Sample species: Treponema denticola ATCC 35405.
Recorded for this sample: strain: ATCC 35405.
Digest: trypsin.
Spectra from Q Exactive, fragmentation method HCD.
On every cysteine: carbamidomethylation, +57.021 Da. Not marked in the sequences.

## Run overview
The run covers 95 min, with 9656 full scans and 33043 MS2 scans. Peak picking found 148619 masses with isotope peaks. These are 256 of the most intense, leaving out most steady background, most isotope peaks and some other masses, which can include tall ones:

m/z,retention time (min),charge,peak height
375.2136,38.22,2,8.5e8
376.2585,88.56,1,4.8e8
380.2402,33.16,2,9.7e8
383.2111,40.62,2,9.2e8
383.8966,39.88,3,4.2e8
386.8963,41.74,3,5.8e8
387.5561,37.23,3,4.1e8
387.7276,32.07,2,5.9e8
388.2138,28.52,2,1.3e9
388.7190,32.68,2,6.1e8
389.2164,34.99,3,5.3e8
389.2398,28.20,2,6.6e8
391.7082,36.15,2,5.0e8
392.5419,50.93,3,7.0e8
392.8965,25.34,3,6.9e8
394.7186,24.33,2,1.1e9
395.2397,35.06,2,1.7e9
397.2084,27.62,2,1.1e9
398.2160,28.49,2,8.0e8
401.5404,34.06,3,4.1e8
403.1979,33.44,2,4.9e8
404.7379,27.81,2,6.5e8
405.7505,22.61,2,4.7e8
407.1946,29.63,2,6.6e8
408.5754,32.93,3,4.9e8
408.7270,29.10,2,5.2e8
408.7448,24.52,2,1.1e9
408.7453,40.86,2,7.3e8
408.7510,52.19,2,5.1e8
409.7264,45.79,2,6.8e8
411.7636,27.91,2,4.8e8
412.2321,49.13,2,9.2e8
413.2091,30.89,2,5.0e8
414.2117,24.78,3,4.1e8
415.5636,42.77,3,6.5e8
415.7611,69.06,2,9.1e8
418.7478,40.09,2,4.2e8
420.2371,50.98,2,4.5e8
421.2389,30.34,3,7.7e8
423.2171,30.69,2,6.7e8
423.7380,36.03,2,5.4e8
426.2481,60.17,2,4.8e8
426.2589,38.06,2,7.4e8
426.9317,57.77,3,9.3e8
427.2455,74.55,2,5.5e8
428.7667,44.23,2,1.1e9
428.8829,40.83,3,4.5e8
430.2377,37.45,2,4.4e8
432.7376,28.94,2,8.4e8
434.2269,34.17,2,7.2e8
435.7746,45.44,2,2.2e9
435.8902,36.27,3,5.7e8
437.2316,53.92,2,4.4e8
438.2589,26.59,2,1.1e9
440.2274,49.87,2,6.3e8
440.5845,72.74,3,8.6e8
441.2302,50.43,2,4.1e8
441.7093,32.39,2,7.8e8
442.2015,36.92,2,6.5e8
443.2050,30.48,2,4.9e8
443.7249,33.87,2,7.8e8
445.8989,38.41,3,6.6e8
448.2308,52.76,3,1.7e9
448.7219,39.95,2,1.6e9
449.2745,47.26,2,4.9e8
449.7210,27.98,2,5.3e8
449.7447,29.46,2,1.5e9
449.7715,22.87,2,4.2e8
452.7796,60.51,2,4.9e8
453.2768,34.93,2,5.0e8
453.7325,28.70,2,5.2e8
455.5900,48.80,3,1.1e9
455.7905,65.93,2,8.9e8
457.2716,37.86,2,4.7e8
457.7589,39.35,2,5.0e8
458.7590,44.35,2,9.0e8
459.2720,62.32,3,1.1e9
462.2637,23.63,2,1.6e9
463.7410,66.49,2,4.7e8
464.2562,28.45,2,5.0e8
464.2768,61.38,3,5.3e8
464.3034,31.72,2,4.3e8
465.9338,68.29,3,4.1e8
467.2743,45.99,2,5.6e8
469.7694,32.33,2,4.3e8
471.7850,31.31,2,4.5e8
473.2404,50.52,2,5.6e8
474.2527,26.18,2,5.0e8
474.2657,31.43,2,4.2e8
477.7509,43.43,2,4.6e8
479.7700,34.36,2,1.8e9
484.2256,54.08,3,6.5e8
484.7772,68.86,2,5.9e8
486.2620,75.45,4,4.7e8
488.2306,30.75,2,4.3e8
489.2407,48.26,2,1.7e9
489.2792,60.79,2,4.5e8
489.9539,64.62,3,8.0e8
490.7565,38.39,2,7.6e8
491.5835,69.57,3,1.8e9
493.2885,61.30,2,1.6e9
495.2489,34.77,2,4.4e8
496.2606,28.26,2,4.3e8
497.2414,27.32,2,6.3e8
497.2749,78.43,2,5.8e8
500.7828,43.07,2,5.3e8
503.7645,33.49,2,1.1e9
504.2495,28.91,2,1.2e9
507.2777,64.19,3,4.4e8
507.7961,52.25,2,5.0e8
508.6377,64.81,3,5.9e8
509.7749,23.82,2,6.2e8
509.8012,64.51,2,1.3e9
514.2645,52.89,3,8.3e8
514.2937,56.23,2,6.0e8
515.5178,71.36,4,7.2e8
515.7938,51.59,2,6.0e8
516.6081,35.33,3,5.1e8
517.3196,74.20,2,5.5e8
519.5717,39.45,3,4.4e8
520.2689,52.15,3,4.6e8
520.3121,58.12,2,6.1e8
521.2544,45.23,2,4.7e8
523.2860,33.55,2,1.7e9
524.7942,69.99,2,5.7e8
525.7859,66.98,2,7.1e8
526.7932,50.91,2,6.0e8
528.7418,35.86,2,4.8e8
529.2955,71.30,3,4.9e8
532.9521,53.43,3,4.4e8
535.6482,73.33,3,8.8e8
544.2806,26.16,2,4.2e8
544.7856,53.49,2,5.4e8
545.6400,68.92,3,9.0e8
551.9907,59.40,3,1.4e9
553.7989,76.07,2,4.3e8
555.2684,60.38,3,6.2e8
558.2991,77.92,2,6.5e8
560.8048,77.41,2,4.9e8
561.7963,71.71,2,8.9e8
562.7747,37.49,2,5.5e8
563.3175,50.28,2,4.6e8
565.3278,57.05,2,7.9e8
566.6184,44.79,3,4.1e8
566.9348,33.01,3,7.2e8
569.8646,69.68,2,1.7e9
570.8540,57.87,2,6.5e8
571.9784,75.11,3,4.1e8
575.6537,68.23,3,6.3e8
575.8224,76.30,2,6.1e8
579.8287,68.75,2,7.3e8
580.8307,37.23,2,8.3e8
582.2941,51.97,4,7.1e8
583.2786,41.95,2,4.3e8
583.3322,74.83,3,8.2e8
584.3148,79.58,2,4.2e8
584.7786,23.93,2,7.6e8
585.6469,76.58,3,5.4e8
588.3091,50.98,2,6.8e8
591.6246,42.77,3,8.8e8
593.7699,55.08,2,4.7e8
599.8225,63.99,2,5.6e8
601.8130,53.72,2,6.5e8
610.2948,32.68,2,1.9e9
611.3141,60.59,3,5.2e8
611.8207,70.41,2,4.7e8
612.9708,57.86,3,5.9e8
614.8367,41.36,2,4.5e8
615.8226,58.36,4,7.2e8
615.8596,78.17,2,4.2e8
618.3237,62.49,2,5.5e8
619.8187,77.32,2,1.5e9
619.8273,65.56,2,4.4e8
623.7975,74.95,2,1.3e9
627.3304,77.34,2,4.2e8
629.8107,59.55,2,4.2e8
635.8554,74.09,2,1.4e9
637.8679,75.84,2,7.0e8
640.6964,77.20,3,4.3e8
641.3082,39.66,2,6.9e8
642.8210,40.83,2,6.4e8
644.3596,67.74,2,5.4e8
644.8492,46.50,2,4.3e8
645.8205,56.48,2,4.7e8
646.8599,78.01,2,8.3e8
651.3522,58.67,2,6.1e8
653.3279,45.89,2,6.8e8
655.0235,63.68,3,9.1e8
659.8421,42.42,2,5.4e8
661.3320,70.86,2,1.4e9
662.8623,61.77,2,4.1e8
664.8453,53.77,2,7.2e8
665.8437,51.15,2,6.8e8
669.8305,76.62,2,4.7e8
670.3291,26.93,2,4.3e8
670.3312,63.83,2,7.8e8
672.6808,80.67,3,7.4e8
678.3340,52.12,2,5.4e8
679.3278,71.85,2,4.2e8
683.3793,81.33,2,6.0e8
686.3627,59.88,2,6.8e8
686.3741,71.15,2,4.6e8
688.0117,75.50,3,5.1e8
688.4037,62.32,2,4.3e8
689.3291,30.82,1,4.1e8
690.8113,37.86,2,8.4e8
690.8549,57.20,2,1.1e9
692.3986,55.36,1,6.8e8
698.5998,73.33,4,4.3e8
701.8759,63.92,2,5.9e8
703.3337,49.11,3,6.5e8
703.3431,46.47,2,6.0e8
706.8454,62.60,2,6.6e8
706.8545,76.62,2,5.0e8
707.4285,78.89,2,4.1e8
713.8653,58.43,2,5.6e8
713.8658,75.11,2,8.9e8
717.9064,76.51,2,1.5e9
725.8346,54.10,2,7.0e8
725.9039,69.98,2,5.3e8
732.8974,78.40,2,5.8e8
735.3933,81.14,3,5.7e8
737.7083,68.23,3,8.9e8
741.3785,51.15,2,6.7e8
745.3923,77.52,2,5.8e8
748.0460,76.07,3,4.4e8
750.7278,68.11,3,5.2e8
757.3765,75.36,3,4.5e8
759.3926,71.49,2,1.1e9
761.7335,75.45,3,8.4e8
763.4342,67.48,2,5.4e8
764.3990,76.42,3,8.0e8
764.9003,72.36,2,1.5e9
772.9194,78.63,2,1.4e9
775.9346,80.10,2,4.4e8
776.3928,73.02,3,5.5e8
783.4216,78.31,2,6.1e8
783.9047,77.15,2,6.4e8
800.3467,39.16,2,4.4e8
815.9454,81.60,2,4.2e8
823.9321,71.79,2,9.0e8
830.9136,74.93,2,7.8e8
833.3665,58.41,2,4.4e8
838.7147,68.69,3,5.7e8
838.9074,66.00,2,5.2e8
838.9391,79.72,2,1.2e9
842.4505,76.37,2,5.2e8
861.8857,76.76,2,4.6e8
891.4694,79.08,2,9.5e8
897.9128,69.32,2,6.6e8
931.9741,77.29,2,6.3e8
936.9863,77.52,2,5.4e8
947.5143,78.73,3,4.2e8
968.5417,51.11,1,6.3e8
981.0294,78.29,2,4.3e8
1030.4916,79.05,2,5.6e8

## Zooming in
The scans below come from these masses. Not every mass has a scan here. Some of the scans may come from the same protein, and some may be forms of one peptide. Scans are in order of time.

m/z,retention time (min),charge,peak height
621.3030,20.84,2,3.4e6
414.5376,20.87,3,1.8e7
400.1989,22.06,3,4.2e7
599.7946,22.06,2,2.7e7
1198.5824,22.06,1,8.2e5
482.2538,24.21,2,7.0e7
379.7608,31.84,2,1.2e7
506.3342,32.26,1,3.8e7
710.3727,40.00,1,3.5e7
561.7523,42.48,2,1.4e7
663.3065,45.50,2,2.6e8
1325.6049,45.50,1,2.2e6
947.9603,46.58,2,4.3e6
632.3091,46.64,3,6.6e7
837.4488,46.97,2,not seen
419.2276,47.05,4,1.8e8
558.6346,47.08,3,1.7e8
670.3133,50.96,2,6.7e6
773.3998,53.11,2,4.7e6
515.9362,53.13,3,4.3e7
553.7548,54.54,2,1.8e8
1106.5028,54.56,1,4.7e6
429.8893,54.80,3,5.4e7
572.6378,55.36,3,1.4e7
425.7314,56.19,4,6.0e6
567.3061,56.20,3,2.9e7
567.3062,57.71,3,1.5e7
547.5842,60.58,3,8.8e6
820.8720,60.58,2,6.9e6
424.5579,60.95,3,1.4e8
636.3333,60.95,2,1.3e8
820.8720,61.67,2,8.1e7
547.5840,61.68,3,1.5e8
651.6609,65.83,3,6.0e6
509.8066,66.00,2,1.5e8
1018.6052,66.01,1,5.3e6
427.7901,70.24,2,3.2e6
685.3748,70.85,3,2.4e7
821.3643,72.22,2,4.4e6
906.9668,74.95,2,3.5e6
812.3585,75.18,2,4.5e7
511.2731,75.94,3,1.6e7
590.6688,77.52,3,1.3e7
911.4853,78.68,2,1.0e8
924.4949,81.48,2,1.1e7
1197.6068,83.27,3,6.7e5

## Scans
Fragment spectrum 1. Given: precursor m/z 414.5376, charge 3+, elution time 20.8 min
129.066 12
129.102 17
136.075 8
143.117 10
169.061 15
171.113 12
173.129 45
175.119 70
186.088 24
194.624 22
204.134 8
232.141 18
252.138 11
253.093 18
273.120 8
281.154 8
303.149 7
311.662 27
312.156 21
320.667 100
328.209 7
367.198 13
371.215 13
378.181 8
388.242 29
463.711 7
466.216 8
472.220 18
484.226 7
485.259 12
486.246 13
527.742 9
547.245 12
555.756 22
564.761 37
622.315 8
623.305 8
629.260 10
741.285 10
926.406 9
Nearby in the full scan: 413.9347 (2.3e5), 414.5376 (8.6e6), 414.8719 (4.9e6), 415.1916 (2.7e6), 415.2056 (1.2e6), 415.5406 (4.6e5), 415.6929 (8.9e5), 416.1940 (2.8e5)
Plausible peptides:
  IGQSTDHDGRR (0.99)
Identified fragments: a2 143.117; b2 171.113; y1 175.119; internal GQ 186.088; y3 2+ 194.624; y4 2+ 252.138; internal DH 253.093; internal GQS 273.120; y5-H2O 2+ 311.662; y5-NH3 2+ 312.156; y5 2+ 320.667; y3-NH3 371.215; y6 2+ 378.181; y3 388.242; y8-NH3 2+ 463.711; internal HDGR 466.216; y8 2+ 472.220; y4-H2O 485.259; y4-NH3 486.246; y9-NH3 2+ 527.742; y10-H2O 2+ 555.756; y10 2+ 564.761; y5-H2O 622.315; y5-NH3 623.305; y8-NH3 926.406

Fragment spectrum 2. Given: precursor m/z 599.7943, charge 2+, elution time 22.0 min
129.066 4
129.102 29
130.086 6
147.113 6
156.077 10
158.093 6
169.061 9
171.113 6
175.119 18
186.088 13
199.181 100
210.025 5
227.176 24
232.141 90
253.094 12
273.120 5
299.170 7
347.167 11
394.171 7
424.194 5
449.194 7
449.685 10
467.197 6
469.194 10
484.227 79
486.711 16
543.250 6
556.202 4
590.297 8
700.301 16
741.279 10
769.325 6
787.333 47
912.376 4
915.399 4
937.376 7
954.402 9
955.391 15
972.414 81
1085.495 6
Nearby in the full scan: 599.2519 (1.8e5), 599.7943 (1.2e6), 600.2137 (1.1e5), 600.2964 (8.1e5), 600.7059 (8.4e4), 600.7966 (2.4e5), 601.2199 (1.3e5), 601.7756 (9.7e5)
Plausible peptides:
  IIGQSTDHDGR (0.99)
Identified fragments: y1-NH3 158.093; internal IG 171.113; y1 175.119; internal GQ 186.088; a2 199.181; b2 227.176; y2 232.141; internal DH 253.094; internal GQS 273.120; internal IGQ 299.170; y3 347.167; y7 2+ 394.171; y8-H2O 2+ 449.194; y8-NH3 2+ 449.685; y4-NH3 467.197; y4 484.227; y9 2+ 486.711; y10 2+ 543.250; y6 700.301; y7-H2O 769.325; y7 787.333; y8 915.399; y9-H2O 954.402; y9-NH3 955.391; y9 972.414; y10 1085.495

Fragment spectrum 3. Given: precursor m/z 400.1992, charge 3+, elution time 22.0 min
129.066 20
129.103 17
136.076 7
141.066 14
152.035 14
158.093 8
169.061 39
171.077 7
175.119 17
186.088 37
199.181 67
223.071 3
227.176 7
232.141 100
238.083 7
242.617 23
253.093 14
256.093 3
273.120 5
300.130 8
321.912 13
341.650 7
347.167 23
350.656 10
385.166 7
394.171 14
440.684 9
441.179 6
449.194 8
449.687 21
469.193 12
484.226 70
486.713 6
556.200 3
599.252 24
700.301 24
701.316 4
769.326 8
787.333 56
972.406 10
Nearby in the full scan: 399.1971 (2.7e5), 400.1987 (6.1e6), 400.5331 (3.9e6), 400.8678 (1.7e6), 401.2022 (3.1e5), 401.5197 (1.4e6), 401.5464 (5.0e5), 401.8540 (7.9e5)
The same neutral mass as scan 2, at another charge and at about the same time. Shared peaks include that scan's y2, y3, y4, y6, y7, y7 2+, y9 and y9 2+.
Plausible peptides:
  IIGQSTDHDGR (0.99)
Identified fragments: y1-NH3 158.093; y1 175.119; internal GQ 186.088; a2 199.181; b2 227.176; y2 232.141; y4 2+ 242.617; internal DH 253.093; internal GQS 273.120; y5 2+ 300.130; y6-H2O 2+ 341.650; y3 347.167; y6 2+ 350.656; y7-H2O 2+ 385.166; y7 2+ 394.171; y8-H2O 2+ 449.194; y8-NH3 2+ 449.687; y4 484.226; y9 2+ 486.713; y5 599.252; y6 700.301; y7-H2O 769.326; y7 787.333; y9 972.406

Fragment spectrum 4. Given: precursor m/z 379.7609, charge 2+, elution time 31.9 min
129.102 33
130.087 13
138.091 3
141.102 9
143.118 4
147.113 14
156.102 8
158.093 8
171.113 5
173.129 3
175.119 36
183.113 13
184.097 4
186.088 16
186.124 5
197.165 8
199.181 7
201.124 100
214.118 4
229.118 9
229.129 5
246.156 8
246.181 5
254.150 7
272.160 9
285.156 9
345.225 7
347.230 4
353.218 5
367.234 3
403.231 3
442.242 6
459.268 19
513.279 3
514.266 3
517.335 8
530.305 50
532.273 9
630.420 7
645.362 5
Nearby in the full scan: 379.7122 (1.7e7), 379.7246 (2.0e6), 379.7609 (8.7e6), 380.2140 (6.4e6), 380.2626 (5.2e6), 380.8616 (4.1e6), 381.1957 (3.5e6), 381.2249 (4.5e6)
Plausible peptides:
  KIGLTVK (0.90)
Identified fragments: y1-H2O 129.102; y1-NH3 130.087; y1 147.113; y2 246.181; y3 347.230; y5 517.335; y6 630.420

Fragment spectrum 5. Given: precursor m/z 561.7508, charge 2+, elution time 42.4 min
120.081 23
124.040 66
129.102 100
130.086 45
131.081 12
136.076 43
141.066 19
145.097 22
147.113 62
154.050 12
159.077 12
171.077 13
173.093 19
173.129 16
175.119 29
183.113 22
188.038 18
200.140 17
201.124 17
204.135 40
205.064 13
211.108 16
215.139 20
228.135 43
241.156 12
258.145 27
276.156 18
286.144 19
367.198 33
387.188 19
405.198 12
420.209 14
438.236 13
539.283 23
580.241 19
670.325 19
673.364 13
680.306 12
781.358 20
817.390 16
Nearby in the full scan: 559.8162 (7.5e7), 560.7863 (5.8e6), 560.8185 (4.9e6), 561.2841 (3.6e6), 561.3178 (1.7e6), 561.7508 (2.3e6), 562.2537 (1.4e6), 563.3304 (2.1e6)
Plausible peptides:
  ASM[+15.9949]FMTAYGK (0.99)
Identified fragments: imm(F) 120.081; y1-H2O 129.102; y1-NH3 130.086; a2 131.081; imm(Y) 136.076; b2-H2O 141.066; y1 147.113; b2 159.077; y2 204.135; y3 367.198; y4 438.236; y5 539.283; y6 670.325; y7 817.390

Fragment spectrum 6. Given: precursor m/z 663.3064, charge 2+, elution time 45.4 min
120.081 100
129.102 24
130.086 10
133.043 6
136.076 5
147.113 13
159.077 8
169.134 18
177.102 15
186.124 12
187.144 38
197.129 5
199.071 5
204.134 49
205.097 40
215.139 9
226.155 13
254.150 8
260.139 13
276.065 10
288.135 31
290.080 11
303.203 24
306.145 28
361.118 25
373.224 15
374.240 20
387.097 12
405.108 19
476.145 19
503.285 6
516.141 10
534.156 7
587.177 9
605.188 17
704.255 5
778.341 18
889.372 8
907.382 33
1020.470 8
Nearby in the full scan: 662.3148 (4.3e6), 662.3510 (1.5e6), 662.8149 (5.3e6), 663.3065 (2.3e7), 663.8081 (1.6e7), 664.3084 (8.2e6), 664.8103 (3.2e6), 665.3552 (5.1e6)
Plausible peptides:
  FGTIEDCEAVGK (0.99)
Identified fragments: imm(F) 120.081; y1-H2O 129.102; y1-NH3 130.086; imm(C(cam)) 133.043; y1 147.113; internal GT 159.077; a2 177.102; y2-H2O 186.124; internal TI-CO 187.144; internal TI-H2O 197.129; y2 204.134; b2 205.097; internal TI 215.139; internal DC 276.065; b3-H2O 288.135; internal CE 290.080; y3 303.203; b3 306.145; internal CEA 361.118; y4 374.240; internal EDC-H2O 387.097; internal EDC 405.108; internal DCEA 476.145; y5 503.285; y7 778.341; y8-H2O 889.372; y8 907.382; y9 1020.470

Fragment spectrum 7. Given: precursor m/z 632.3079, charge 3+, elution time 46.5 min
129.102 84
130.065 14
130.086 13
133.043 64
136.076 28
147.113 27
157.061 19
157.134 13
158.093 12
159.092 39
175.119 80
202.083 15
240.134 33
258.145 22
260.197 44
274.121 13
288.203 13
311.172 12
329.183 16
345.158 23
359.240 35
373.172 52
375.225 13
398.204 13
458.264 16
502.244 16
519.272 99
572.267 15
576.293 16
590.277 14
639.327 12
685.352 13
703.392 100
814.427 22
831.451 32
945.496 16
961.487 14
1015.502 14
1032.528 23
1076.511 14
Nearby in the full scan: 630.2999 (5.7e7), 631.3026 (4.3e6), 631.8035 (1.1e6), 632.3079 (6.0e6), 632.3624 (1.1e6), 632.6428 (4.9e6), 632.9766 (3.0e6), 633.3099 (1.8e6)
Plausible peptides:
  EKASSSICSNQALCALR (0.99)
Identified fragments: imm(C(cam)) 133.043; y1-NH3 158.093; y1 175.119; internal SN 202.083; b2-H2O 240.134; b2 258.145; internal IC 274.121; y2 288.203; b3-H2O 311.172; b3 329.183; internal ALC 345.158; y3 359.240; b4-H2O 398.204; y4-NH3 502.244; y4 519.272; b6-H2O 572.267; b6 590.277; b7-H2O 685.352; y6 703.392; y7-NH3 814.427; y7 831.451; y8 945.496; y9-NH3 1015.502; y9 1032.528

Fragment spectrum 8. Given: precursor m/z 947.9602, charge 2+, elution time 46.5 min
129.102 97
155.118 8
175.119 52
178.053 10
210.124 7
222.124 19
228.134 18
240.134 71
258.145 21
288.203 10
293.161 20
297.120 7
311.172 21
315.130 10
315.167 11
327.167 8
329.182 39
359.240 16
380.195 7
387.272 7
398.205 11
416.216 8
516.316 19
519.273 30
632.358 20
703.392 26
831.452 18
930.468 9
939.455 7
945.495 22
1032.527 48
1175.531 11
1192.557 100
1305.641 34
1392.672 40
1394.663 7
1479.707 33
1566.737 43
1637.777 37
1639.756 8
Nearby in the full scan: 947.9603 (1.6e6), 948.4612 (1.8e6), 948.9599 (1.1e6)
Same neutral mass as scan 7, in a different charge state and at about the same time. Recurring here: that scan's y1, y2, y3, y4, y6, y7, y8 and y9.
Plausible peptides:
  EKASSSICSNQALCALR (0.99)
Identified fragments: y1 175.119; b2-H2O 240.134; b2 258.145; y2 288.203; b3-H2O 311.172; b3 329.182; y3 359.240; b4-H2O 398.205; b4 416.216; y4 519.273; y5 632.358; y6 703.392; y7 831.452; precursor-NH3 2+ 939.455; y8 945.495; y9 1032.527; y10-NH3 1175.531; y10 1192.557; y11 1305.641; y12 1392.672; y13 1479.707; y14 1566.737; y15 1637.777

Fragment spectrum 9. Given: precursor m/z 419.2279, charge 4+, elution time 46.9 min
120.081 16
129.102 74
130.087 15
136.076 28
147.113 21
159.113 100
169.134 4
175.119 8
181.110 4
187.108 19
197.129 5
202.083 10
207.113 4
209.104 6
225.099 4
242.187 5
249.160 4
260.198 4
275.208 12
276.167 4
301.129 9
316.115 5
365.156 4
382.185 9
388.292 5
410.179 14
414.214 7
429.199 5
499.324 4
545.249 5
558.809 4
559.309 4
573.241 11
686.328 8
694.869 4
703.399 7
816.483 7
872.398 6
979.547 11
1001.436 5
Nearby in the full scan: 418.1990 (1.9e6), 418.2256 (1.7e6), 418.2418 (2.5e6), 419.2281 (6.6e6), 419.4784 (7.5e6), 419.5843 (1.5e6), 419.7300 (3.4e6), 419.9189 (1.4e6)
Plausible peptides:
  VSVSNAHYLADELKK (0.99)
Identified fragments: y1-H2O 129.102; y1-NH3 130.087; imm(Y) 136.076; y1 147.113; a2 159.113; internal AH-CO 181.110; b2 187.108; internal SN 202.083; internal AH 209.104; internal LK 242.187; y2 275.208; internal HY 301.129; internal ADE 316.115; y3 388.292; internal SNAH 410.179; internal HYL 414.214; internal LADE 429.199; y4-H2O 499.324; y9 2+ 558.809; y9 2+ iso1 559.309; y12 2+ 694.869; y6 703.399; y7 816.483; y8 979.547

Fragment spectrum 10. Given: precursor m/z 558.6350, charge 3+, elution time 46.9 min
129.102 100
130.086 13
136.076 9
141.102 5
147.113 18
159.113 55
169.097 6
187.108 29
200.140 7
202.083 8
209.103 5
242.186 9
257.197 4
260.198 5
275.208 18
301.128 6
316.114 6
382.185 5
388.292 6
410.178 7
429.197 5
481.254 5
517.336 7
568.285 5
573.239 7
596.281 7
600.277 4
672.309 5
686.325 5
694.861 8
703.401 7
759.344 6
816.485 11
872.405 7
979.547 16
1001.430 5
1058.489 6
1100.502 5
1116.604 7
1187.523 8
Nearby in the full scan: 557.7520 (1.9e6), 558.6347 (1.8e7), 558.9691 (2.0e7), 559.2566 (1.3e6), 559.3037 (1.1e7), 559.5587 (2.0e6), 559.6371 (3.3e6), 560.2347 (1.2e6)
The same neutral mass as scan 9, in a different charge state and at about the same time. Recurring here: that scan's b2, y1, y2, y3, y6, y7, y8 and y12 2+.
Plausible peptides:
  VSVSNAHYLADELKK (0.99)
Identified fragments: y1-H2O 129.102; y1-NH3 130.086; imm(Y) 136.076; y1 147.113; a2 159.113; b2-H2O 169.097; b2 187.108; internal SN 202.083; internal AH 209.103; internal LK 242.186; y2-H2O 257.197; y2 275.208; internal HY 301.128; internal ADE 316.114; y3 388.292; internal SNAH 410.178; internal LADE 429.197; y4 517.336; y12 2+ 694.861; y6 703.401; y7 816.485; y8 979.547; y9 1116.604

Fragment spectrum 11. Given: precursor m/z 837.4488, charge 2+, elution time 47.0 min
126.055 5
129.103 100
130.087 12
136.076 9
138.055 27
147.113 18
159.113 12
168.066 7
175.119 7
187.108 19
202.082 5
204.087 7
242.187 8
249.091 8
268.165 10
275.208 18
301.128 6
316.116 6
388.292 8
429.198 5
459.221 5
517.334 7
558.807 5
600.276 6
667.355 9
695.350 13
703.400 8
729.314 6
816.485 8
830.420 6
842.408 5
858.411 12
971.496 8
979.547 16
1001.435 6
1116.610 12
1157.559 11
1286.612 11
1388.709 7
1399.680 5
Same neutral mass as scan 10, in a different charge state and at about the same time. Recurring here: scan 10's y1, y2, y3, y4, y6, y7, y8 and y9.
Plausible peptides:
  VSVSNAHYLADELKK (0.99)
Identified fragments: y1-H2O 129.103; y1-NH3 130.087; imm(Y) 136.076; y1 147.113; a2 159.113; b2 187.108; internal SN 202.082; internal LK 242.187; b3-H2O 268.165; y2 275.208; internal HY 301.128; internal ADE 316.116; y3 388.292; internal LADE 429.198; y4 517.334; y9 2+ 558.807; a7 667.355; b7 695.350; y6 703.400; y7 816.485; a8 830.420; b8 858.411; b9 971.496; y8 979.547; y9 1116.610; b11 1157.559; b12 1286.612; y12 1388.709; b13 1399.680

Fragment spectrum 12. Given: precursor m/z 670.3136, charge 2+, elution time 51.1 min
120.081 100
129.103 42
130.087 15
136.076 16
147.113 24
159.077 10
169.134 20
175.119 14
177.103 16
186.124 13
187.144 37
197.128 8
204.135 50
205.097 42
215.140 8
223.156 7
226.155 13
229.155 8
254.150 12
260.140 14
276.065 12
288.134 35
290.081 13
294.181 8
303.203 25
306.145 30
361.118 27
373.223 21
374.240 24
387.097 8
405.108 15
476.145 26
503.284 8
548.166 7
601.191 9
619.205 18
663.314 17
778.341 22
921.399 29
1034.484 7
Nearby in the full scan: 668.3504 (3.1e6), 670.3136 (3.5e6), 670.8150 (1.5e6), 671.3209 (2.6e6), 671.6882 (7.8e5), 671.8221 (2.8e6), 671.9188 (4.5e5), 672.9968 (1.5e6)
Compared with scan 6, this peptide measures about 14.01 Da heavier. The peaks in common include that scan's b2, b3, y1, y2, y3, y4, y5 and y7. Shifted by that mass: scan 6's y8 to 921.399, y9 to 1034.484.
Plausible peptides:
  FGTIE[+14.0157]DCEAVGK (0.90)
Identified fragments: imm(F) 120.081; y1-H2O 129.103; y1-NH3 130.087; y1 147.113; internal GT 159.077; a2 177.103; y2-H2O 186.124; internal TI-CO 187.144; internal TI-H2O 197.128; y2 204.135; b2 205.097; internal TI 215.140; internal DC 276.065; b3-H2O 288.134; internal CE 290.081; y3 303.203; b3 306.145; internal CEA 361.118; y4 374.240; internal DCE-H2O 387.097; internal DCE 405.108; internal DCEA 476.145; y5 503.284; internal E[+14.0157]DCE 548.166; y6 663.314; y7 778.341; y8 921.399; y9 1034.484

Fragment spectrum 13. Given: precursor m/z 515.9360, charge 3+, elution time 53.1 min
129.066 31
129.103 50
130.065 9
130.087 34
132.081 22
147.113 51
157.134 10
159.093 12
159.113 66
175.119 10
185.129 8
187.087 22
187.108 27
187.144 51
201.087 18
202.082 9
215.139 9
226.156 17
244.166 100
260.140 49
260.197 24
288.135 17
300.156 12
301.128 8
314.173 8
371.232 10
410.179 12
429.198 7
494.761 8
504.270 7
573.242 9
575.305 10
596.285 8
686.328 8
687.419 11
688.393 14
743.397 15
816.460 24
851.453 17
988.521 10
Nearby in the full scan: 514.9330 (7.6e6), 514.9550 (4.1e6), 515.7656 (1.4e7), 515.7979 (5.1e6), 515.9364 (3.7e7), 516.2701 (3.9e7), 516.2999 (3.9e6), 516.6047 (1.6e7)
Compared with scan 9, this peptide measures about 128.10 Da lighter. The peaks in common include that scan's b2 and y1. Moved by the same mass, divided by the ion's charge: scan 9's y3 to 260.197 (y2 here), y6 to 575.305 (y5 here), y7 to 688.393 (y6 here), y8 to 851.453 (y7 here), y9 2+ to 494.761 (y8 2+ here).
Plausible peptides:
  VSVSNAHYLADELK (0.99)
Identified fragments: y1-H2O 129.103; y1-NH3 130.087; y1 147.113; a2 159.113; b2 187.108; y2 260.197; internal LAD 300.156; y3-H2O 371.232; internal SNAH 410.179; internal LADE 429.198; y8 2+ 494.761; y4 504.270; y5 575.305; y6 688.393; y7 851.453; y8 988.521

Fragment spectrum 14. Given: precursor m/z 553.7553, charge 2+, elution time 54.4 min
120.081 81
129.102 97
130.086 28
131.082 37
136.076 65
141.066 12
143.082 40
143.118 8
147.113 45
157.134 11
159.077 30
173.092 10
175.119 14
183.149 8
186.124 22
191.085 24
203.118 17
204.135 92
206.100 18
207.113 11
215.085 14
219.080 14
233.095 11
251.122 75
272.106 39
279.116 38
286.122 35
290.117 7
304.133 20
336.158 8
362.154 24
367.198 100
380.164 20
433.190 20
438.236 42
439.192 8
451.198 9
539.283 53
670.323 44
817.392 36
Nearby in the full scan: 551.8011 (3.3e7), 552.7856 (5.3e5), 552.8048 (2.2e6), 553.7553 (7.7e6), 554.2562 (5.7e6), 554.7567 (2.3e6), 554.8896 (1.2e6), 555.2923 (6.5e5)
Relative to scan 5, this peptide measures about 15.99 Da lighter. The peaks in common include that scan's b2, y1, y2, y3, y4, y5, y6 and y7.
Plausible peptides:
  ASMFMTAYGK (0.99)
Identified fragments: imm(F) 120.081; y1-H2O 129.102; y1-NH3 130.086; a2 131.082; imm(Y) 136.076; b2-H2O 141.066; y1 147.113; b2 159.077; internal TA 173.092; y2-H2O 186.124; internal SM-CO 191.085; y2 204.135; internal MT-H2O 215.085; internal SM 219.080; internal MT 233.095; internal MF-CO 251.122; b3-H2O 272.106; internal MF 279.116; internal MTA-H2O 286.122; b3 290.117; internal MTA 304.133; internal TAY 336.158; internal FMT-H2O 362.154; y3 367.198; internal FMT 380.164; y4 438.236; y5 539.283; y6 670.323; y7 817.392

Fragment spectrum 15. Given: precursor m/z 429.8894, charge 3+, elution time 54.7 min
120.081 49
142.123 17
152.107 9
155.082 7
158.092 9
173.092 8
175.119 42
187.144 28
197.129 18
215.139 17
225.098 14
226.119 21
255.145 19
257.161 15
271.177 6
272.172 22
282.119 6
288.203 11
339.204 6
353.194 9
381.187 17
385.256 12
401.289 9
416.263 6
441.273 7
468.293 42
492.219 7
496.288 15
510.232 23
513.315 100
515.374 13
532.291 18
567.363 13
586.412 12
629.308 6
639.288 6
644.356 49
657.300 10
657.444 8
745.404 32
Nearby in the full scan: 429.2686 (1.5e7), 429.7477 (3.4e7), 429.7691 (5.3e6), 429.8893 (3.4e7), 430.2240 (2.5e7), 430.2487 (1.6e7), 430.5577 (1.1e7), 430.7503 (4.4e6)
Plausible peptides:
  HSGVEFVM[+15.9949]IPR (0.99)
Identified fragments: imm(F) 120.081; y1-NH3 158.092; y1 175.119; b2 225.098; y2-NH3 255.145; y2 272.172; b3 282.119; a4 353.194; b4 381.187; y3 385.256; y4-CH4SO 468.293; b5-H2O 492.219; b5 510.232; y4 532.291; y5-CH4SO 567.363; a6 629.308; b6-H2O 639.288; b6 657.300
Probably mixed in: LTMPQLR (2+, m/z 429.75): b2 215.139; y2 288.203; y3 416.263; y4 513.315; y5 644.356; y6 745.404

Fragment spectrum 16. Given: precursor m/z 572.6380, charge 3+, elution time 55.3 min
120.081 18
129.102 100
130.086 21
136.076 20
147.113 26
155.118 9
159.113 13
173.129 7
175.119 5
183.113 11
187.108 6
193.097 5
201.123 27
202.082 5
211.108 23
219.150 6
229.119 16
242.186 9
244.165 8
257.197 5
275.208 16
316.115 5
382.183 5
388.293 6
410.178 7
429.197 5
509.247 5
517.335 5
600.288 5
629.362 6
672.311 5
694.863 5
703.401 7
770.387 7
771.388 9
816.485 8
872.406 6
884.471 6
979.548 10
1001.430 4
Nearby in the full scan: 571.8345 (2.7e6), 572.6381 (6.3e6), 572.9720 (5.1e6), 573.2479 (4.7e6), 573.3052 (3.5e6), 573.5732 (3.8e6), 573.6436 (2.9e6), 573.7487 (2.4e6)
Against scan 10, the neutral mass is about 42.01 Da heavier. The peaks in common include that scan's y1, y2, y3, y4, y6, y7, y8 and y12 2+. Moved by the same mass: scan 10's b2 to 229.119.
Plausible peptides:
  [+42.0106]-VSVSNAHYLADELKK (0.85)
Identified fragments: y1-H2O 129.102; y1-NH3 130.086; imm(Y) 136.076; y1 147.113; internal SV-CO 159.113; internal SV 187.108; a2 201.123; internal SN 202.082; b2-H2O 211.108; b2 229.119; internal LK 242.186; y2-H2O 257.197; y2 275.208; internal ADE 316.115; y3 388.293; internal SNAH 410.178; internal LADE 429.197; y4 517.335; y12 2+ 694.863; y6 703.401; y7 816.485; y8 979.548

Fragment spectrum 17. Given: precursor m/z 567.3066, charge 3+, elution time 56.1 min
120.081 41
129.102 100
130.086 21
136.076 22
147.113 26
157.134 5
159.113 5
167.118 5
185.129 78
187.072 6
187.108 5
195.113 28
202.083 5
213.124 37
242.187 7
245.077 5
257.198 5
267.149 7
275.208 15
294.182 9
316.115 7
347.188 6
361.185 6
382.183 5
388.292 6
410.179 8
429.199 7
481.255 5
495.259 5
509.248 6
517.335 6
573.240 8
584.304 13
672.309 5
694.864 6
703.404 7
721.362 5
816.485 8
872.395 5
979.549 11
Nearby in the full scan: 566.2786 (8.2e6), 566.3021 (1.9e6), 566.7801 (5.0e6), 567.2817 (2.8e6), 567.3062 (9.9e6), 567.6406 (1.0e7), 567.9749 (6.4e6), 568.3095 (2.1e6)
Compared with scan 10, this peptide measures about 26.01 Da heavier. Shared peaks include scan 10's y1, y2, y3, y4, y6, y7, y8 and y12 2+. Shifted by that mass: scan 10's b2 to 213.124.
Plausible peptides:
  [+26.0157]-VSVSNAHYLADELKK (0.90)
Identified fragments: y1-H2O 129.102; y1-NH3 130.086; imm(Y) 136.076; y1 147.113; internal SV-CO 159.113; a2 185.129; internal AD 187.072; internal SV 187.108; b2-H2O 195.113; internal SN 202.083; b2 213.124; internal LK 242.187; internal DE 245.077; y2-H2O 257.198; y2 275.208; b3-H2O 294.182; internal ADE 316.115; b7 2+ 361.185; y3 388.292; internal SNAH 410.179; internal LADE 429.199; b5-H2O 495.259; y4 517.335; b6 584.304; y12 2+ 694.864; y6 703.404; b7 721.362; y7 816.485; y8 979.549

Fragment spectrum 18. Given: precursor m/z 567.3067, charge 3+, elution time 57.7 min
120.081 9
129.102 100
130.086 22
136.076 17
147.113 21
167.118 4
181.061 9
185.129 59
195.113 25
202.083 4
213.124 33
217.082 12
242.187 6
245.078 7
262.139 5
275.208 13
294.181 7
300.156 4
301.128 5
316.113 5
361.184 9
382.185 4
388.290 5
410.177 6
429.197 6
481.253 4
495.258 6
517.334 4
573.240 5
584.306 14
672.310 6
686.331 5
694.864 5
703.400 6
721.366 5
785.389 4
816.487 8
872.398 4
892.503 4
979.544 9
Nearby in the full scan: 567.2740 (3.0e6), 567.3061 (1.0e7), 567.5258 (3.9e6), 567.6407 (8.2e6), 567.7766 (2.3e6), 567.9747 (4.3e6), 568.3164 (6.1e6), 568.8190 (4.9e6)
Same precursor as scan 17, but 2 min later. Recurring here: scan 17's y1, y2, y3, y4, y6, y7, y8 and y12 2+.
Plausible peptides:
  [+26.0157]-VSVSNAHYLADELKK (0.85)
Identified fragments: y1-H2O 129.102; y1-NH3 130.086; imm(Y) 136.076; y1 147.113; a2 185.129; b2-H2O 195.113; internal SN 202.083; b2 213.124; internal DE-CO 217.082; internal LK 242.187; internal DE 245.078; y2 275.208; b3-H2O 294.181; internal LAD 300.156; internal HY 301.128; internal ADE 316.113; b7 2+ 361.184; y3 388.290; internal SNAH 410.177; internal LADE 429.197; b5-H2O 495.258; y4 517.334; b6 584.306; y12 2+ 694.864; y6 703.400; b7 721.366; y7 816.487; y8 979.544

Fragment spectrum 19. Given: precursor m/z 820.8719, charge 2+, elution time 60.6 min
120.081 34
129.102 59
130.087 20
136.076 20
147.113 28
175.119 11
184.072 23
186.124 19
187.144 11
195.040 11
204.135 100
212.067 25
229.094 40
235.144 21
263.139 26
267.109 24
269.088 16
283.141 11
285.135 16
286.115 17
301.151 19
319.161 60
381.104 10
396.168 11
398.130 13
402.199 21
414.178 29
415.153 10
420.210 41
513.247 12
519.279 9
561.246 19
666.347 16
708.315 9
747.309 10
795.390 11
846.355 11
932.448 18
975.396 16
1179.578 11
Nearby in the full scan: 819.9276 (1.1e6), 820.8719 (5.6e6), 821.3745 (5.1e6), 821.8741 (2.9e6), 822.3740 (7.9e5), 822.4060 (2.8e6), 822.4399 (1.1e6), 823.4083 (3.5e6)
Plausible peptides:
  NNGEFFHEFVTDGK (0.99)
Identified fragments: imm(F) 120.081; y1-H2O 129.102; y1-NH3 130.087; y1 147.113; y2-H2O 186.124; y2 204.135; b2-NH3 212.067; b2 229.094; internal HE 267.109; b3-NH3 269.088; internal FH 285.135; b3 286.115; y3-H2O 301.151; y3 319.161; internal FHE-H2O 396.168; b4-NH3 398.130; y4-H2O 402.199; internal FHE 414.178; b4 415.153; y4 420.210; internal HEFV 513.247; y5 519.279; internal EFFH 561.246; y6 666.347; y7 795.390; b7 846.355; y8 932.448; b8 975.396

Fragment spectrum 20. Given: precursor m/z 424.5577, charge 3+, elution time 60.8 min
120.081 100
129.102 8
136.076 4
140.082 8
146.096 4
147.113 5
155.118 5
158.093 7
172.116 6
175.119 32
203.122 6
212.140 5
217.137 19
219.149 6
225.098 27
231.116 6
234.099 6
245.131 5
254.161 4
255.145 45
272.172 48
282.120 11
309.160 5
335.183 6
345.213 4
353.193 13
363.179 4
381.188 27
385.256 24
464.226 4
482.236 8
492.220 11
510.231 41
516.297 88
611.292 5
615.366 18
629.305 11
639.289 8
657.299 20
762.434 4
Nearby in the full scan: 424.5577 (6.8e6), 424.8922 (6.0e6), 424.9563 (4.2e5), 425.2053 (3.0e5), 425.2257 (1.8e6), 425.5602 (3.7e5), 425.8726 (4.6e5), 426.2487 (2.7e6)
Relative to scan 15, the neutral mass is about 16.00 Da lighter. Shared peaks include scan 15's b2, b3, b4, b5, b6, y1, y2 and y3. Moved by the same mass: scan 15's y4 to 516.297.
Plausible peptides:
  HSGVEFVMIPR (0.99)
Identified fragments: imm(F) 120.081; y1-NH3 158.093; y1 175.119; internal VM-CO 203.122; internal MI-CO 217.137; b2 225.098; internal VM 231.116; internal MI 245.131; y2-H2O 254.161; y2-NH3 255.145; y2 272.172; b3 282.120; a4 353.193; b4-H2O 363.179; b4 381.188; y3 385.256; a5 482.236; b5-H2O 492.220; b5 510.231; y4 516.297; y5 615.366; a6 629.305; b6-H2O 639.289; b6 657.299; y6 762.434

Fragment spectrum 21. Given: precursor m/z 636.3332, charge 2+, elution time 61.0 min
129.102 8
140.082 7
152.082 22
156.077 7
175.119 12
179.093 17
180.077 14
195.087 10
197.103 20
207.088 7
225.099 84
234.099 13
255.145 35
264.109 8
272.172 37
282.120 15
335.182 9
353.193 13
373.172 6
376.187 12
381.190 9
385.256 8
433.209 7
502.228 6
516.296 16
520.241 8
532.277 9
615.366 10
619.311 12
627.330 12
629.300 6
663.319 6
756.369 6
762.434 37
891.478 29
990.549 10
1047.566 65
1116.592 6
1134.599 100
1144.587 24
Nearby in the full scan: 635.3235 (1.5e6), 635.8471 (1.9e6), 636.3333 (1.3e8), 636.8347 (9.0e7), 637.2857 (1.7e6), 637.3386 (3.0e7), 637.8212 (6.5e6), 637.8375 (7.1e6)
Same neutral mass as scan 20, at another charge and at about the same time. Shared peaks include that scan's b3, b4, y1, y2, y3, y4, y5 and y6.
Plausible peptides:
  HSGVEFVMIPR (0.99)
Identified fragments: y1 175.119; a2 197.103; b2-H2O 207.088; b2 225.099; y2-NH3 255.145; b3-H2O 264.109; y2 272.172; b3 282.120; a4 353.193; internal SGVE 373.172; internal VEF 376.187; b4 381.190; y3 385.256; internal GVEF 433.209; y4 516.296; y5 615.366; precursor-H2O 2+ 627.330; b7 756.369; y6 762.434; y7 891.478; y8 990.549; y9 1047.566; y10-H2O 1116.592; y10 1134.599

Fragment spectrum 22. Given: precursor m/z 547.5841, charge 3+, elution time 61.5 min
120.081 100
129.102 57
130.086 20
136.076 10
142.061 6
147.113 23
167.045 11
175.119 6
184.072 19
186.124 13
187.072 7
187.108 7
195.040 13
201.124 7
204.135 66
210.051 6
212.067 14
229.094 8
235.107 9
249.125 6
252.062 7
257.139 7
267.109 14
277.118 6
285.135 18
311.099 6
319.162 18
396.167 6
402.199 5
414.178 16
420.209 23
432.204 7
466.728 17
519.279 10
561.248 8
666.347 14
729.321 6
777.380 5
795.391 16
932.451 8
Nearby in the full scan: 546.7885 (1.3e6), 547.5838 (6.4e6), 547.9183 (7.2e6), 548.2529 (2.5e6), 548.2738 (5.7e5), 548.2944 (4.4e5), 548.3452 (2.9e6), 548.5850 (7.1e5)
Same neutral mass as scan 19, at another charge. The peaks in common include scan 19's y1, y2, y3, y4, y5, y6, y7 and y8.
Plausible peptides:
  NNGEFFHEFVTDGK (0.99)
Identified fragments: imm(F) 120.081; y1-H2O 129.102; y1-NH3 130.086; y1 147.113; y2-H2O 186.124; internal GE 187.072; y2-NH3 187.108; internal VT 201.124; y2 204.135; b2-NH3 212.067; b2 229.094; internal EF-CO 249.125; internal FH-CO 257.139; internal HE 267.109; internal EF 277.118; internal FH 285.135; y3 319.162; internal FHE-H2O 396.167; y4-H2O 402.199; internal FHE 414.178; y4 420.209; internal FFH 432.204; y8 2+ 466.728; y5 519.279; internal EFFH 561.248; y6 666.347; y7-H2O 777.380; y7 795.391; y8 932.451

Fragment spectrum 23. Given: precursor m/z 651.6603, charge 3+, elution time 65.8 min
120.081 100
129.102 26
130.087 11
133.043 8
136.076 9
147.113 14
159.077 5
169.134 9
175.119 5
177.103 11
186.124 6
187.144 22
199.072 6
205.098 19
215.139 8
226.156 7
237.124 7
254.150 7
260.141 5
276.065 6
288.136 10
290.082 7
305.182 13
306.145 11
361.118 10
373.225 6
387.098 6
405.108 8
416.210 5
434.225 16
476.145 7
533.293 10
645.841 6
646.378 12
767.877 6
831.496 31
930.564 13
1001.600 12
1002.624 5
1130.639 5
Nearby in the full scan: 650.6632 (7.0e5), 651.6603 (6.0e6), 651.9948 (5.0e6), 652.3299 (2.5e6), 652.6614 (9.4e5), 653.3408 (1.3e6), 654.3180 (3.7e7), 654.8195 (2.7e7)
Against scan 6, this peptide measures about 627.36 Da heavier. The peaks in common include scan 6's b2, b3 and y1. Shifted by that mass: that scan's y2 to 831.496 (y8 here), y3 to 930.564 (y9 here), y4 to 1001.600 (y10 here), y5 to 1130.639 (y11 here).
Plausible peptides:
  FGTIEDCEAVGKLVEGTK (0.99)
Identified fragments: imm(F) 120.081; y1-H2O 129.102; y1-NH3 130.087; imm(C(cam)) 133.043; y1 147.113; internal GT 159.077; a2 177.103; internal GK 186.124; internal TI-CO 187.144; b2 205.098; internal TI 215.139; internal DC 276.065; b3-H2O 288.136; internal CE 290.082; y3 305.182; b3 306.145; internal CEA 361.118; internal EDC-H2O 387.098; internal EDC 405.108; y4-H2O 416.210; y4 434.225; internal DCEA 476.145; y5 533.293; y12 2+ 645.841; y6 646.378; y14 2+ 767.877; y8 831.496; y9 930.564; y10 1001.600; y11 1130.639

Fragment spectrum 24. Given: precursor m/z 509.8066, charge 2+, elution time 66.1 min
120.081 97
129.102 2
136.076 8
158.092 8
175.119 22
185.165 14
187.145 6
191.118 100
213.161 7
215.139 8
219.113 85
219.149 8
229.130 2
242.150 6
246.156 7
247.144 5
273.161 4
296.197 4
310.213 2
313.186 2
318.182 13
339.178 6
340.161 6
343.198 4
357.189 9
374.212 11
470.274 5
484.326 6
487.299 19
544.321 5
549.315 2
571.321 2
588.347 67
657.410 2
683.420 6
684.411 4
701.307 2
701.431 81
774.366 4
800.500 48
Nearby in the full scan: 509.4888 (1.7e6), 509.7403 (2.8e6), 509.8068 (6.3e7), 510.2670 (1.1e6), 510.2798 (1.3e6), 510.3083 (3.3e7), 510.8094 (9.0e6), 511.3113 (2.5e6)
Plausible peptides:
  AFVLTLQAR (0.99)
Identified fragments: imm(F) 120.081; y1-NH3 158.092; y1 175.119; internal VL-CO 185.165; internal LT-CO 187.145; a2 191.118; internal VL 213.161; internal LT 215.139; b2 219.113; internal FV-CO 219.149; y2-NH3 229.130; internal LQ 242.150; y2 246.156; internal FV 247.144; internal LQA 313.186; b3 318.182; internal TLQ 343.198; y3-NH3 357.189; y3 374.212; y4-NH3 470.274; y4 487.299; y5-NH3 571.321; y5 588.347; y6-H2O 683.420; y6-NH3 684.411; y6 701.431; y7 800.500

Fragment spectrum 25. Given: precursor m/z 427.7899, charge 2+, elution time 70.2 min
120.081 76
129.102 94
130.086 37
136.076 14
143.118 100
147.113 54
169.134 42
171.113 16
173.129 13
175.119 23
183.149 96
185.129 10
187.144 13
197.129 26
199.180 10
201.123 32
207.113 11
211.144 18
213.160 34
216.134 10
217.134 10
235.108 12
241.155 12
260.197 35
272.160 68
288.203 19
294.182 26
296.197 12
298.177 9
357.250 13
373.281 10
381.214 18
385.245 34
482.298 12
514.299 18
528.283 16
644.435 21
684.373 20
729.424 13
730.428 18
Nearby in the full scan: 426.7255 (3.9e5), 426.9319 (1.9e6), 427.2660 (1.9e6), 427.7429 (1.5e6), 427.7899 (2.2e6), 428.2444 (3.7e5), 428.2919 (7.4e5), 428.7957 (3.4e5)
Plausible peptides:
  PISLAILK (0.98)
Identified fragments: y1-H2O 129.102; y1-NH3 130.086; y1 147.113; a2 183.149; b2 211.144; y2 260.197; internal SLA 272.160; b3 298.177; y3 373.281; internal ISLA 385.245; b5 482.298; y6 644.435

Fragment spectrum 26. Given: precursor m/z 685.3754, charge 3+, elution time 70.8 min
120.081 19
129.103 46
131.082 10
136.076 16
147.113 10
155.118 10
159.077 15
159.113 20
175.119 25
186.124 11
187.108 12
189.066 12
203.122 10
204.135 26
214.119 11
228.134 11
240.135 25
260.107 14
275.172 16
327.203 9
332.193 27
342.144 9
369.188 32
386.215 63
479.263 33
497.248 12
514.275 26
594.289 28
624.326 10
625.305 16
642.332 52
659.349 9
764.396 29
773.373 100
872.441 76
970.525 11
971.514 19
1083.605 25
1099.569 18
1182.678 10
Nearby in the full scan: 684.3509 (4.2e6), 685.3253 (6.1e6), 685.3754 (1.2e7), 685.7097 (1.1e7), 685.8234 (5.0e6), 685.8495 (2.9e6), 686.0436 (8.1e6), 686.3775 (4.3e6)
Plausible peptides:
  IKGLLDESVGAVVMQQPNR (0.90)
Identified fragments: internal SV-CO 159.113; y1 175.119; internal KG 186.124; internal SV 187.108; internal VGA 228.134; internal MQ 260.107; internal VGAV 327.203; y3-NH3 369.188; y3 386.215; y4-NH3 497.248; y4 514.275; y5-NH3 625.305; y5 642.332; y6 773.373; y7 872.441; y8 971.514; b11 1083.605; y10 1099.569; b12 1182.678

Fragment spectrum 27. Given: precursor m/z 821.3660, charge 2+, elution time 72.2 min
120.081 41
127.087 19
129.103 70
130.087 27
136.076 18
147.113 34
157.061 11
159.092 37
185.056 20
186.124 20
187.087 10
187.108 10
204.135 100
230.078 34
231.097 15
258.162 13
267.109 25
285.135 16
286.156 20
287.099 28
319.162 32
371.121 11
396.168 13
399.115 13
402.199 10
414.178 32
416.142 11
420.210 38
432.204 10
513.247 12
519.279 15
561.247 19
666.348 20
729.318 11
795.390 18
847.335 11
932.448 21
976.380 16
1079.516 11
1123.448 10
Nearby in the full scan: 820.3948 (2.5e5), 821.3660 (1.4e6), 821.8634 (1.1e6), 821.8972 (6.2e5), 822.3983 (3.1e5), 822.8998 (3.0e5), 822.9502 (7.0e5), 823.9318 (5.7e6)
Relative to scan 22, this peptide measures about 0.99 Da heavier. Recurring here: scan 22's y1, y2, y3, y4, y5, y6, y7 and y8. Moved by the same mass: that scan's b2 to 230.078.
Plausible peptides:
  NN[+0.9840]GEFFHEFVTDGK (0.80)
  N[+0.9840]NGEFFHEFVTDGK (0.20)
Identified fragments (best match): imm(F) 120.081; y1-H2O 129.103; y1-NH3 130.087; y1 147.113; y2-H2O 186.124; y2-NH3 187.108; y2 204.135; b2 230.078; internal HE 267.109; internal FH 285.135; b3 287.099; y3 319.162; internal FHE-H2O 396.168; b4-NH3 399.115; y4-H2O 402.199; internal FHE 414.178; b4 416.142; y4 420.210; internal FFH 432.204; internal HEFV 513.247; y5 519.279; internal EFFH 561.247; y6 666.348; y7 795.390; b7 847.335; y8 932.448; b8 976.380; y9 1079.516; b9 1123.448

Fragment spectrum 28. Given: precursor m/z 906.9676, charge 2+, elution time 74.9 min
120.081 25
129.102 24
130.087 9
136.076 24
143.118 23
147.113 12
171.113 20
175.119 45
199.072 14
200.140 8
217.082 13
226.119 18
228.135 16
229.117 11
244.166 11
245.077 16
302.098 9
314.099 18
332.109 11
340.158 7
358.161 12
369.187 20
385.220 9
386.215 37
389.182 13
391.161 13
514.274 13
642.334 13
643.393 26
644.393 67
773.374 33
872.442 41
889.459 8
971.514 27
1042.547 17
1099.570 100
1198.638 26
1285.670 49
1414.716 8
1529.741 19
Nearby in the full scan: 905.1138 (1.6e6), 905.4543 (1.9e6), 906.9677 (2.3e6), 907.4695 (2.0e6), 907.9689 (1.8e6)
Compared with scan 26, the neutral mass is about 241.18 Da lighter. Recurring here: scan 26's y1, y3, y4, y5, y6, y7, y8 and y10.
Plausible peptides:
  GLLDESVGAVVMQQPNR (0.99)
Identified fragments: a2 143.118; b2 171.113; y1 175.119; internal ES-H2O 199.072; internal ES 217.082; internal QP 226.119; internal VGA 228.135; internal LD 229.117; internal DE 245.077; internal DES-H2O 314.099; internal DES 332.109; internal LDE 358.161; y3-NH3 369.187; y3 386.215; y4 514.274; y5 642.334; y6 773.374; y7 872.442; y8 971.514; y9 1042.547; y10 1099.570; y11 1198.638; y12 1285.670; y13 1414.716; y14 1529.741

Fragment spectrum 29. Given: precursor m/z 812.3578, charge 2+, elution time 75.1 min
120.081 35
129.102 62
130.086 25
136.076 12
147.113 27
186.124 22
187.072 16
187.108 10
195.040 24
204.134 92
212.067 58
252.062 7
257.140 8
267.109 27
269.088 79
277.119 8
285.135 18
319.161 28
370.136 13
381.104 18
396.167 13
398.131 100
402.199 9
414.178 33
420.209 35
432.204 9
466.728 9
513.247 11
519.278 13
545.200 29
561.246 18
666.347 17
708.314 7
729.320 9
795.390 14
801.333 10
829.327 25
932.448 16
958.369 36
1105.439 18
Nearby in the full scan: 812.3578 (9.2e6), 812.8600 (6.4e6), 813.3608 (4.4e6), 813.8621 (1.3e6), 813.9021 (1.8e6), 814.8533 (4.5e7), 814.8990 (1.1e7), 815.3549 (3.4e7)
Plausible peptides:
  N[-17.0265]NGEFFHEFVTDGK (0.35)
  NN[-17.0265]GEFFHEFVTDGK (0.35)
Identified fragments (best match): imm(F) 120.081; y1-H2O 129.102; y1-NH3 130.086; y1 147.113; y2-H2O 186.124; internal GE 187.072; y2-NH3 187.108; b2-NH3 195.040; y2 204.134; b2 212.067; b3-NH3 252.062; internal FH-CO 257.140; internal HE 267.109; b3 269.088; internal EF 277.119; internal FH 285.135; y3 319.161; a4 370.136; b4-NH3 381.104; internal FHE-H2O 396.167; b4 398.131; y4-H2O 402.199; internal FHE 414.178; y4 420.209; internal FFH 432.204; y8 2+ 466.728; internal HEFV 513.247; y5 519.278; b5 545.200; internal EFFH 561.246; y6 666.347; y7 795.390; a7 801.333; b7 829.327; y8 932.448; b8 958.369; b9 1105.439

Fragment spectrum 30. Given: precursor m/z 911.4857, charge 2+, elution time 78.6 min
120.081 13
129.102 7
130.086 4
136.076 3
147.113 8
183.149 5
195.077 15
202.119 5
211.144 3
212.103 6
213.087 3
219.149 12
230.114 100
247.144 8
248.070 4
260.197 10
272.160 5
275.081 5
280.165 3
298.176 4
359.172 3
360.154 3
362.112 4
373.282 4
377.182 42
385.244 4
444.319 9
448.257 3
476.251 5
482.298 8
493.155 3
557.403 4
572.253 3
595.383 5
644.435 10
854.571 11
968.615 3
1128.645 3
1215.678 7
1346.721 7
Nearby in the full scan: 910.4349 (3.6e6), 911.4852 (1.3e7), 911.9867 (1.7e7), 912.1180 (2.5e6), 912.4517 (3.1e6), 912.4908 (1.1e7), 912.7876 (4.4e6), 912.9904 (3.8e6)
Against scan 25, this peptide measures about 967.39 Da heavier. Recurring here: that scan's y1, y2, y3 and y6.
Plausible peptides:
  TQFVMSCNPISLAILK (0.99)
Identified fragments: imm(F) 120.081; y1-H2O 129.102; y1-NH3 130.086; y1 147.113; internal PI-CO 183.149; a2 202.119; internal PI 211.144; b2-H2O 212.103; b2-NH3 213.087; internal FV-CO 219.149; b2 230.114; internal FV 247.144; internal SC 248.070; y2 260.197; internal SLA 272.160; internal CN 275.081; internal PIS-H2O 280.165; internal PIS 298.176; b3-H2O 359.172; b3-NH3 360.154; internal SCN 362.112; y3 373.282; b3 377.182; internal ISLA 385.244; y4 444.319; a4 448.257; b4 476.251; internal PISLA 482.298; internal MSCN 493.155; y5 557.403; internal PISLAI 595.383; y6 644.435; y8 854.571; y9 968.615; y10 1128.645; y11 1215.678; y12 1346.721

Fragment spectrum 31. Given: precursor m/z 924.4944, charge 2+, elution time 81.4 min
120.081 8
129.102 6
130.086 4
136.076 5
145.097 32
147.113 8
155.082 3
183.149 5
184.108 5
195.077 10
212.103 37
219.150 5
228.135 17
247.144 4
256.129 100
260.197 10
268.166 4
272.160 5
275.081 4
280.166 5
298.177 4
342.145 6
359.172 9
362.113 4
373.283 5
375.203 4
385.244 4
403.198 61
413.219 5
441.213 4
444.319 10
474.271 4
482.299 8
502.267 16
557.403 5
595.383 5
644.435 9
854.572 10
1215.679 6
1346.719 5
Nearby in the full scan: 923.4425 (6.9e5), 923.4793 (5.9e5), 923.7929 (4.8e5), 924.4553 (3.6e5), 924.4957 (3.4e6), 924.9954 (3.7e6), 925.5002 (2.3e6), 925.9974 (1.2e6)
Against scan 30, the neutral mass is about 26.02 Da heavier. Recurring here: scan 30's y2, y3, y4, y5, y6, y8, y11 and y12. Shifted by that mass: that scan's b2 to 256.129, b3 to 403.198, b4 to 502.267.
Plausible peptides:
  [+26.0157]-TQFVMSCNPISLAILK (0.90)
Identified fragments: imm(F) 120.081; y1-H2O 129.102; y1-NH3 130.086; y1 147.113; internal NP-CO 184.108; internal NP 212.103; internal FV-CO 219.150; a2 228.135; internal FV 247.144; b2 256.129; y2 260.197; internal SLA 272.160; internal CN 275.081; internal PIS-H2O 280.166; internal PIS 298.177; internal SCN 362.113; y3 373.283; a3 375.203; internal ISLA 385.244; b3 403.198; y4 444.319; a4 474.271; internal PISLA 482.299; b4 502.267; y5 557.403; internal PISLAI 595.383; y6 644.435; y8 854.572; y11 1215.679; y12 1346.719

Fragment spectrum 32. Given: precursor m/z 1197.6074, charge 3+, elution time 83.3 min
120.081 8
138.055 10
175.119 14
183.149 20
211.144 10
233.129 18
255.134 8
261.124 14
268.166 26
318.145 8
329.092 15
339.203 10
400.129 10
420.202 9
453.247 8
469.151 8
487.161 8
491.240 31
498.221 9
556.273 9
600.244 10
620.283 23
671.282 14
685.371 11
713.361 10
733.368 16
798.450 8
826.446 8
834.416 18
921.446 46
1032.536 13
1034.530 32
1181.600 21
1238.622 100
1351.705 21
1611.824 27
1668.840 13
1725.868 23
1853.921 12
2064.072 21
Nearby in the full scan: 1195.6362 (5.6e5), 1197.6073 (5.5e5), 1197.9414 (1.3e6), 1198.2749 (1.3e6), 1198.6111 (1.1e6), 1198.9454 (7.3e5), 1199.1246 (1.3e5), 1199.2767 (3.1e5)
Plausible peptides:
  ECGASIALGEGQALGLPLGAGGPYLGFLSTIEANMR (0.90)
Identified fragments: imm(F) 120.081; y1 175.119; internal LP-CO 183.149; internal LP 211.144; internal PY-CO 233.129; internal PY 261.124; internal GLP 268.166; internal GPY 318.145; b3-H2O 329.092; internal PLGA 339.203; b4-H2O 400.129; y3 420.202; internal PLGAGG 453.247; b5-H2O 487.161; y4 491.240; b6-H2O 600.244; y5 620.283; b7-H2O 671.282; y6 733.368; y7 834.416; y8 921.446; y20 2+ 1032.536; y9 1034.530; y10 1181.600; y11 1238.622; y12 1351.705; y14 1611.824; y15 1668.840; y16 1725.868; y18 1853.921; y20 2064.072

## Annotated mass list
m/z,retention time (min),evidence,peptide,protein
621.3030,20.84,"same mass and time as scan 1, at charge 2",IGQSTDHDGRR,gcvP1
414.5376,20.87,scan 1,IGQSTDHDGRR,gcvP1
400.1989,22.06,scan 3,IIGQSTDHDGR,gcvP1
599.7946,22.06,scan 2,IIGQSTDHDGR,gcvP1
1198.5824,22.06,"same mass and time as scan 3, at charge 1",IIGQSTDHDGR,gcvP1
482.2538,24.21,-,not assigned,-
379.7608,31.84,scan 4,KIGLTVK,gcvP1
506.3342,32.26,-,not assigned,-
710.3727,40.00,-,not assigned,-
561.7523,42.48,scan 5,ASM[+15.9949]FMTAYGK,gcvP1
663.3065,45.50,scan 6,FGTIEDCEAVGK,gcvP1
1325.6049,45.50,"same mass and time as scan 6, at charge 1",FGTIEDCEAVGK,gcvP1
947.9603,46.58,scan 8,EKASSSICSNQALCALR,gcvP1
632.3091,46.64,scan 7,EKASSSICSNQALCALR,gcvP1
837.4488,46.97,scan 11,VSVSNAHYLADELKK,gcvP1
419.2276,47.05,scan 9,VSVSNAHYLADELKK,gcvP1
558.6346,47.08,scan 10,VSVSNAHYLADELKK,gcvP1
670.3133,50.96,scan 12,FGTIE[+14.0157]DCEAVGK,gcvP1
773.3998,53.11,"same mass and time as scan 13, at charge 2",VSVSNAHYLADELK,gcvP1
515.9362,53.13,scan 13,VSVSNAHYLADELK,gcvP1
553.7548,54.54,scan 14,ASMFMTAYGK,gcvP1
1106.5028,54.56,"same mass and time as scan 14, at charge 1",ASMFMTAYGK,gcvP1
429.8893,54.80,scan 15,HSGVEFVM[+15.9949]IPR,gcvP1
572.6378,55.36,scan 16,[+42.0106]-VSVSNAHYLADELKK,gcvP1
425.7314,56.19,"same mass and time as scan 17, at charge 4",[+26.0157]-VSVSNAHYLADELKK,gcvP1
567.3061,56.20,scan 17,[+26.0157]-VSVSNAHYLADELKK,gcvP1
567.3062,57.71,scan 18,[+26.0157]-VSVSNAHYLADELKK,gcvP1
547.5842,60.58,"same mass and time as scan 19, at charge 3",NNGEFFHEFVTDGK,gcvP1
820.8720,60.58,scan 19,NNGEFFHEFVTDGK,gcvP1
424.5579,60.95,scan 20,HSGVEFVMIPR,gcvP1
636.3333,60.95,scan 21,HSGVEFVMIPR,gcvP1
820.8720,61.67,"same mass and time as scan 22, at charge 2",NNGEFFHEFVTDGK,gcvP1
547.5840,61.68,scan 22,NNGEFFHEFVTDGK,gcvP1
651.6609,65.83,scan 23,FGTIEDCEAVGKLVEGTK,gcvP1
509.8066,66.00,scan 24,AFVLTLQAR,gcvP1
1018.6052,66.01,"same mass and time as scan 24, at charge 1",AFVLTLQAR,gcvP1
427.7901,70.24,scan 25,PISLAILK,gcvP1
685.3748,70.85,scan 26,IKGLLDESVGAVVMQQPNR,gcvP1
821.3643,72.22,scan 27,NN[+0.9840]GEFFHEFVTDGK (site uncertain),gcvP1
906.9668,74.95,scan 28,GLLDESVGAVVMQQPNR,gcvP1
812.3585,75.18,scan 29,N[-17.0265]NGEFFHEFVTDGK (only a guess),"gcvP1, if the peptide is right"
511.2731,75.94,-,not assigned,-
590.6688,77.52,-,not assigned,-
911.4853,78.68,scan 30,TQFVMSCNPISLAILK,gcvP1
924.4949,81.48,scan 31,[+26.0157]-TQFVMSCNPISLAILK,gcvP1
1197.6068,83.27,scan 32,ECGASIALGEGQALGLPLGAGGPYLGFLSTIEANMR,gcvP1

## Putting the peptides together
- Scans 1, 2, 3, 4, 5, 6, 7, 8, 9, 10, 11, 12, 13, 14, 15, 16, 17, 18, 19, 20, 21, 22, 23, 24, 25, 26, 27, 28, 30, 31 and 32: 17 peptides of Glycine cleavage system P protein, subunit 1 (gcvP1, Q73M84). These scans cover residues 171-181, 191-243, 247-282, 288-308, 315-341 and 350-384 of its 434 residues. Scan 29 may belong here too.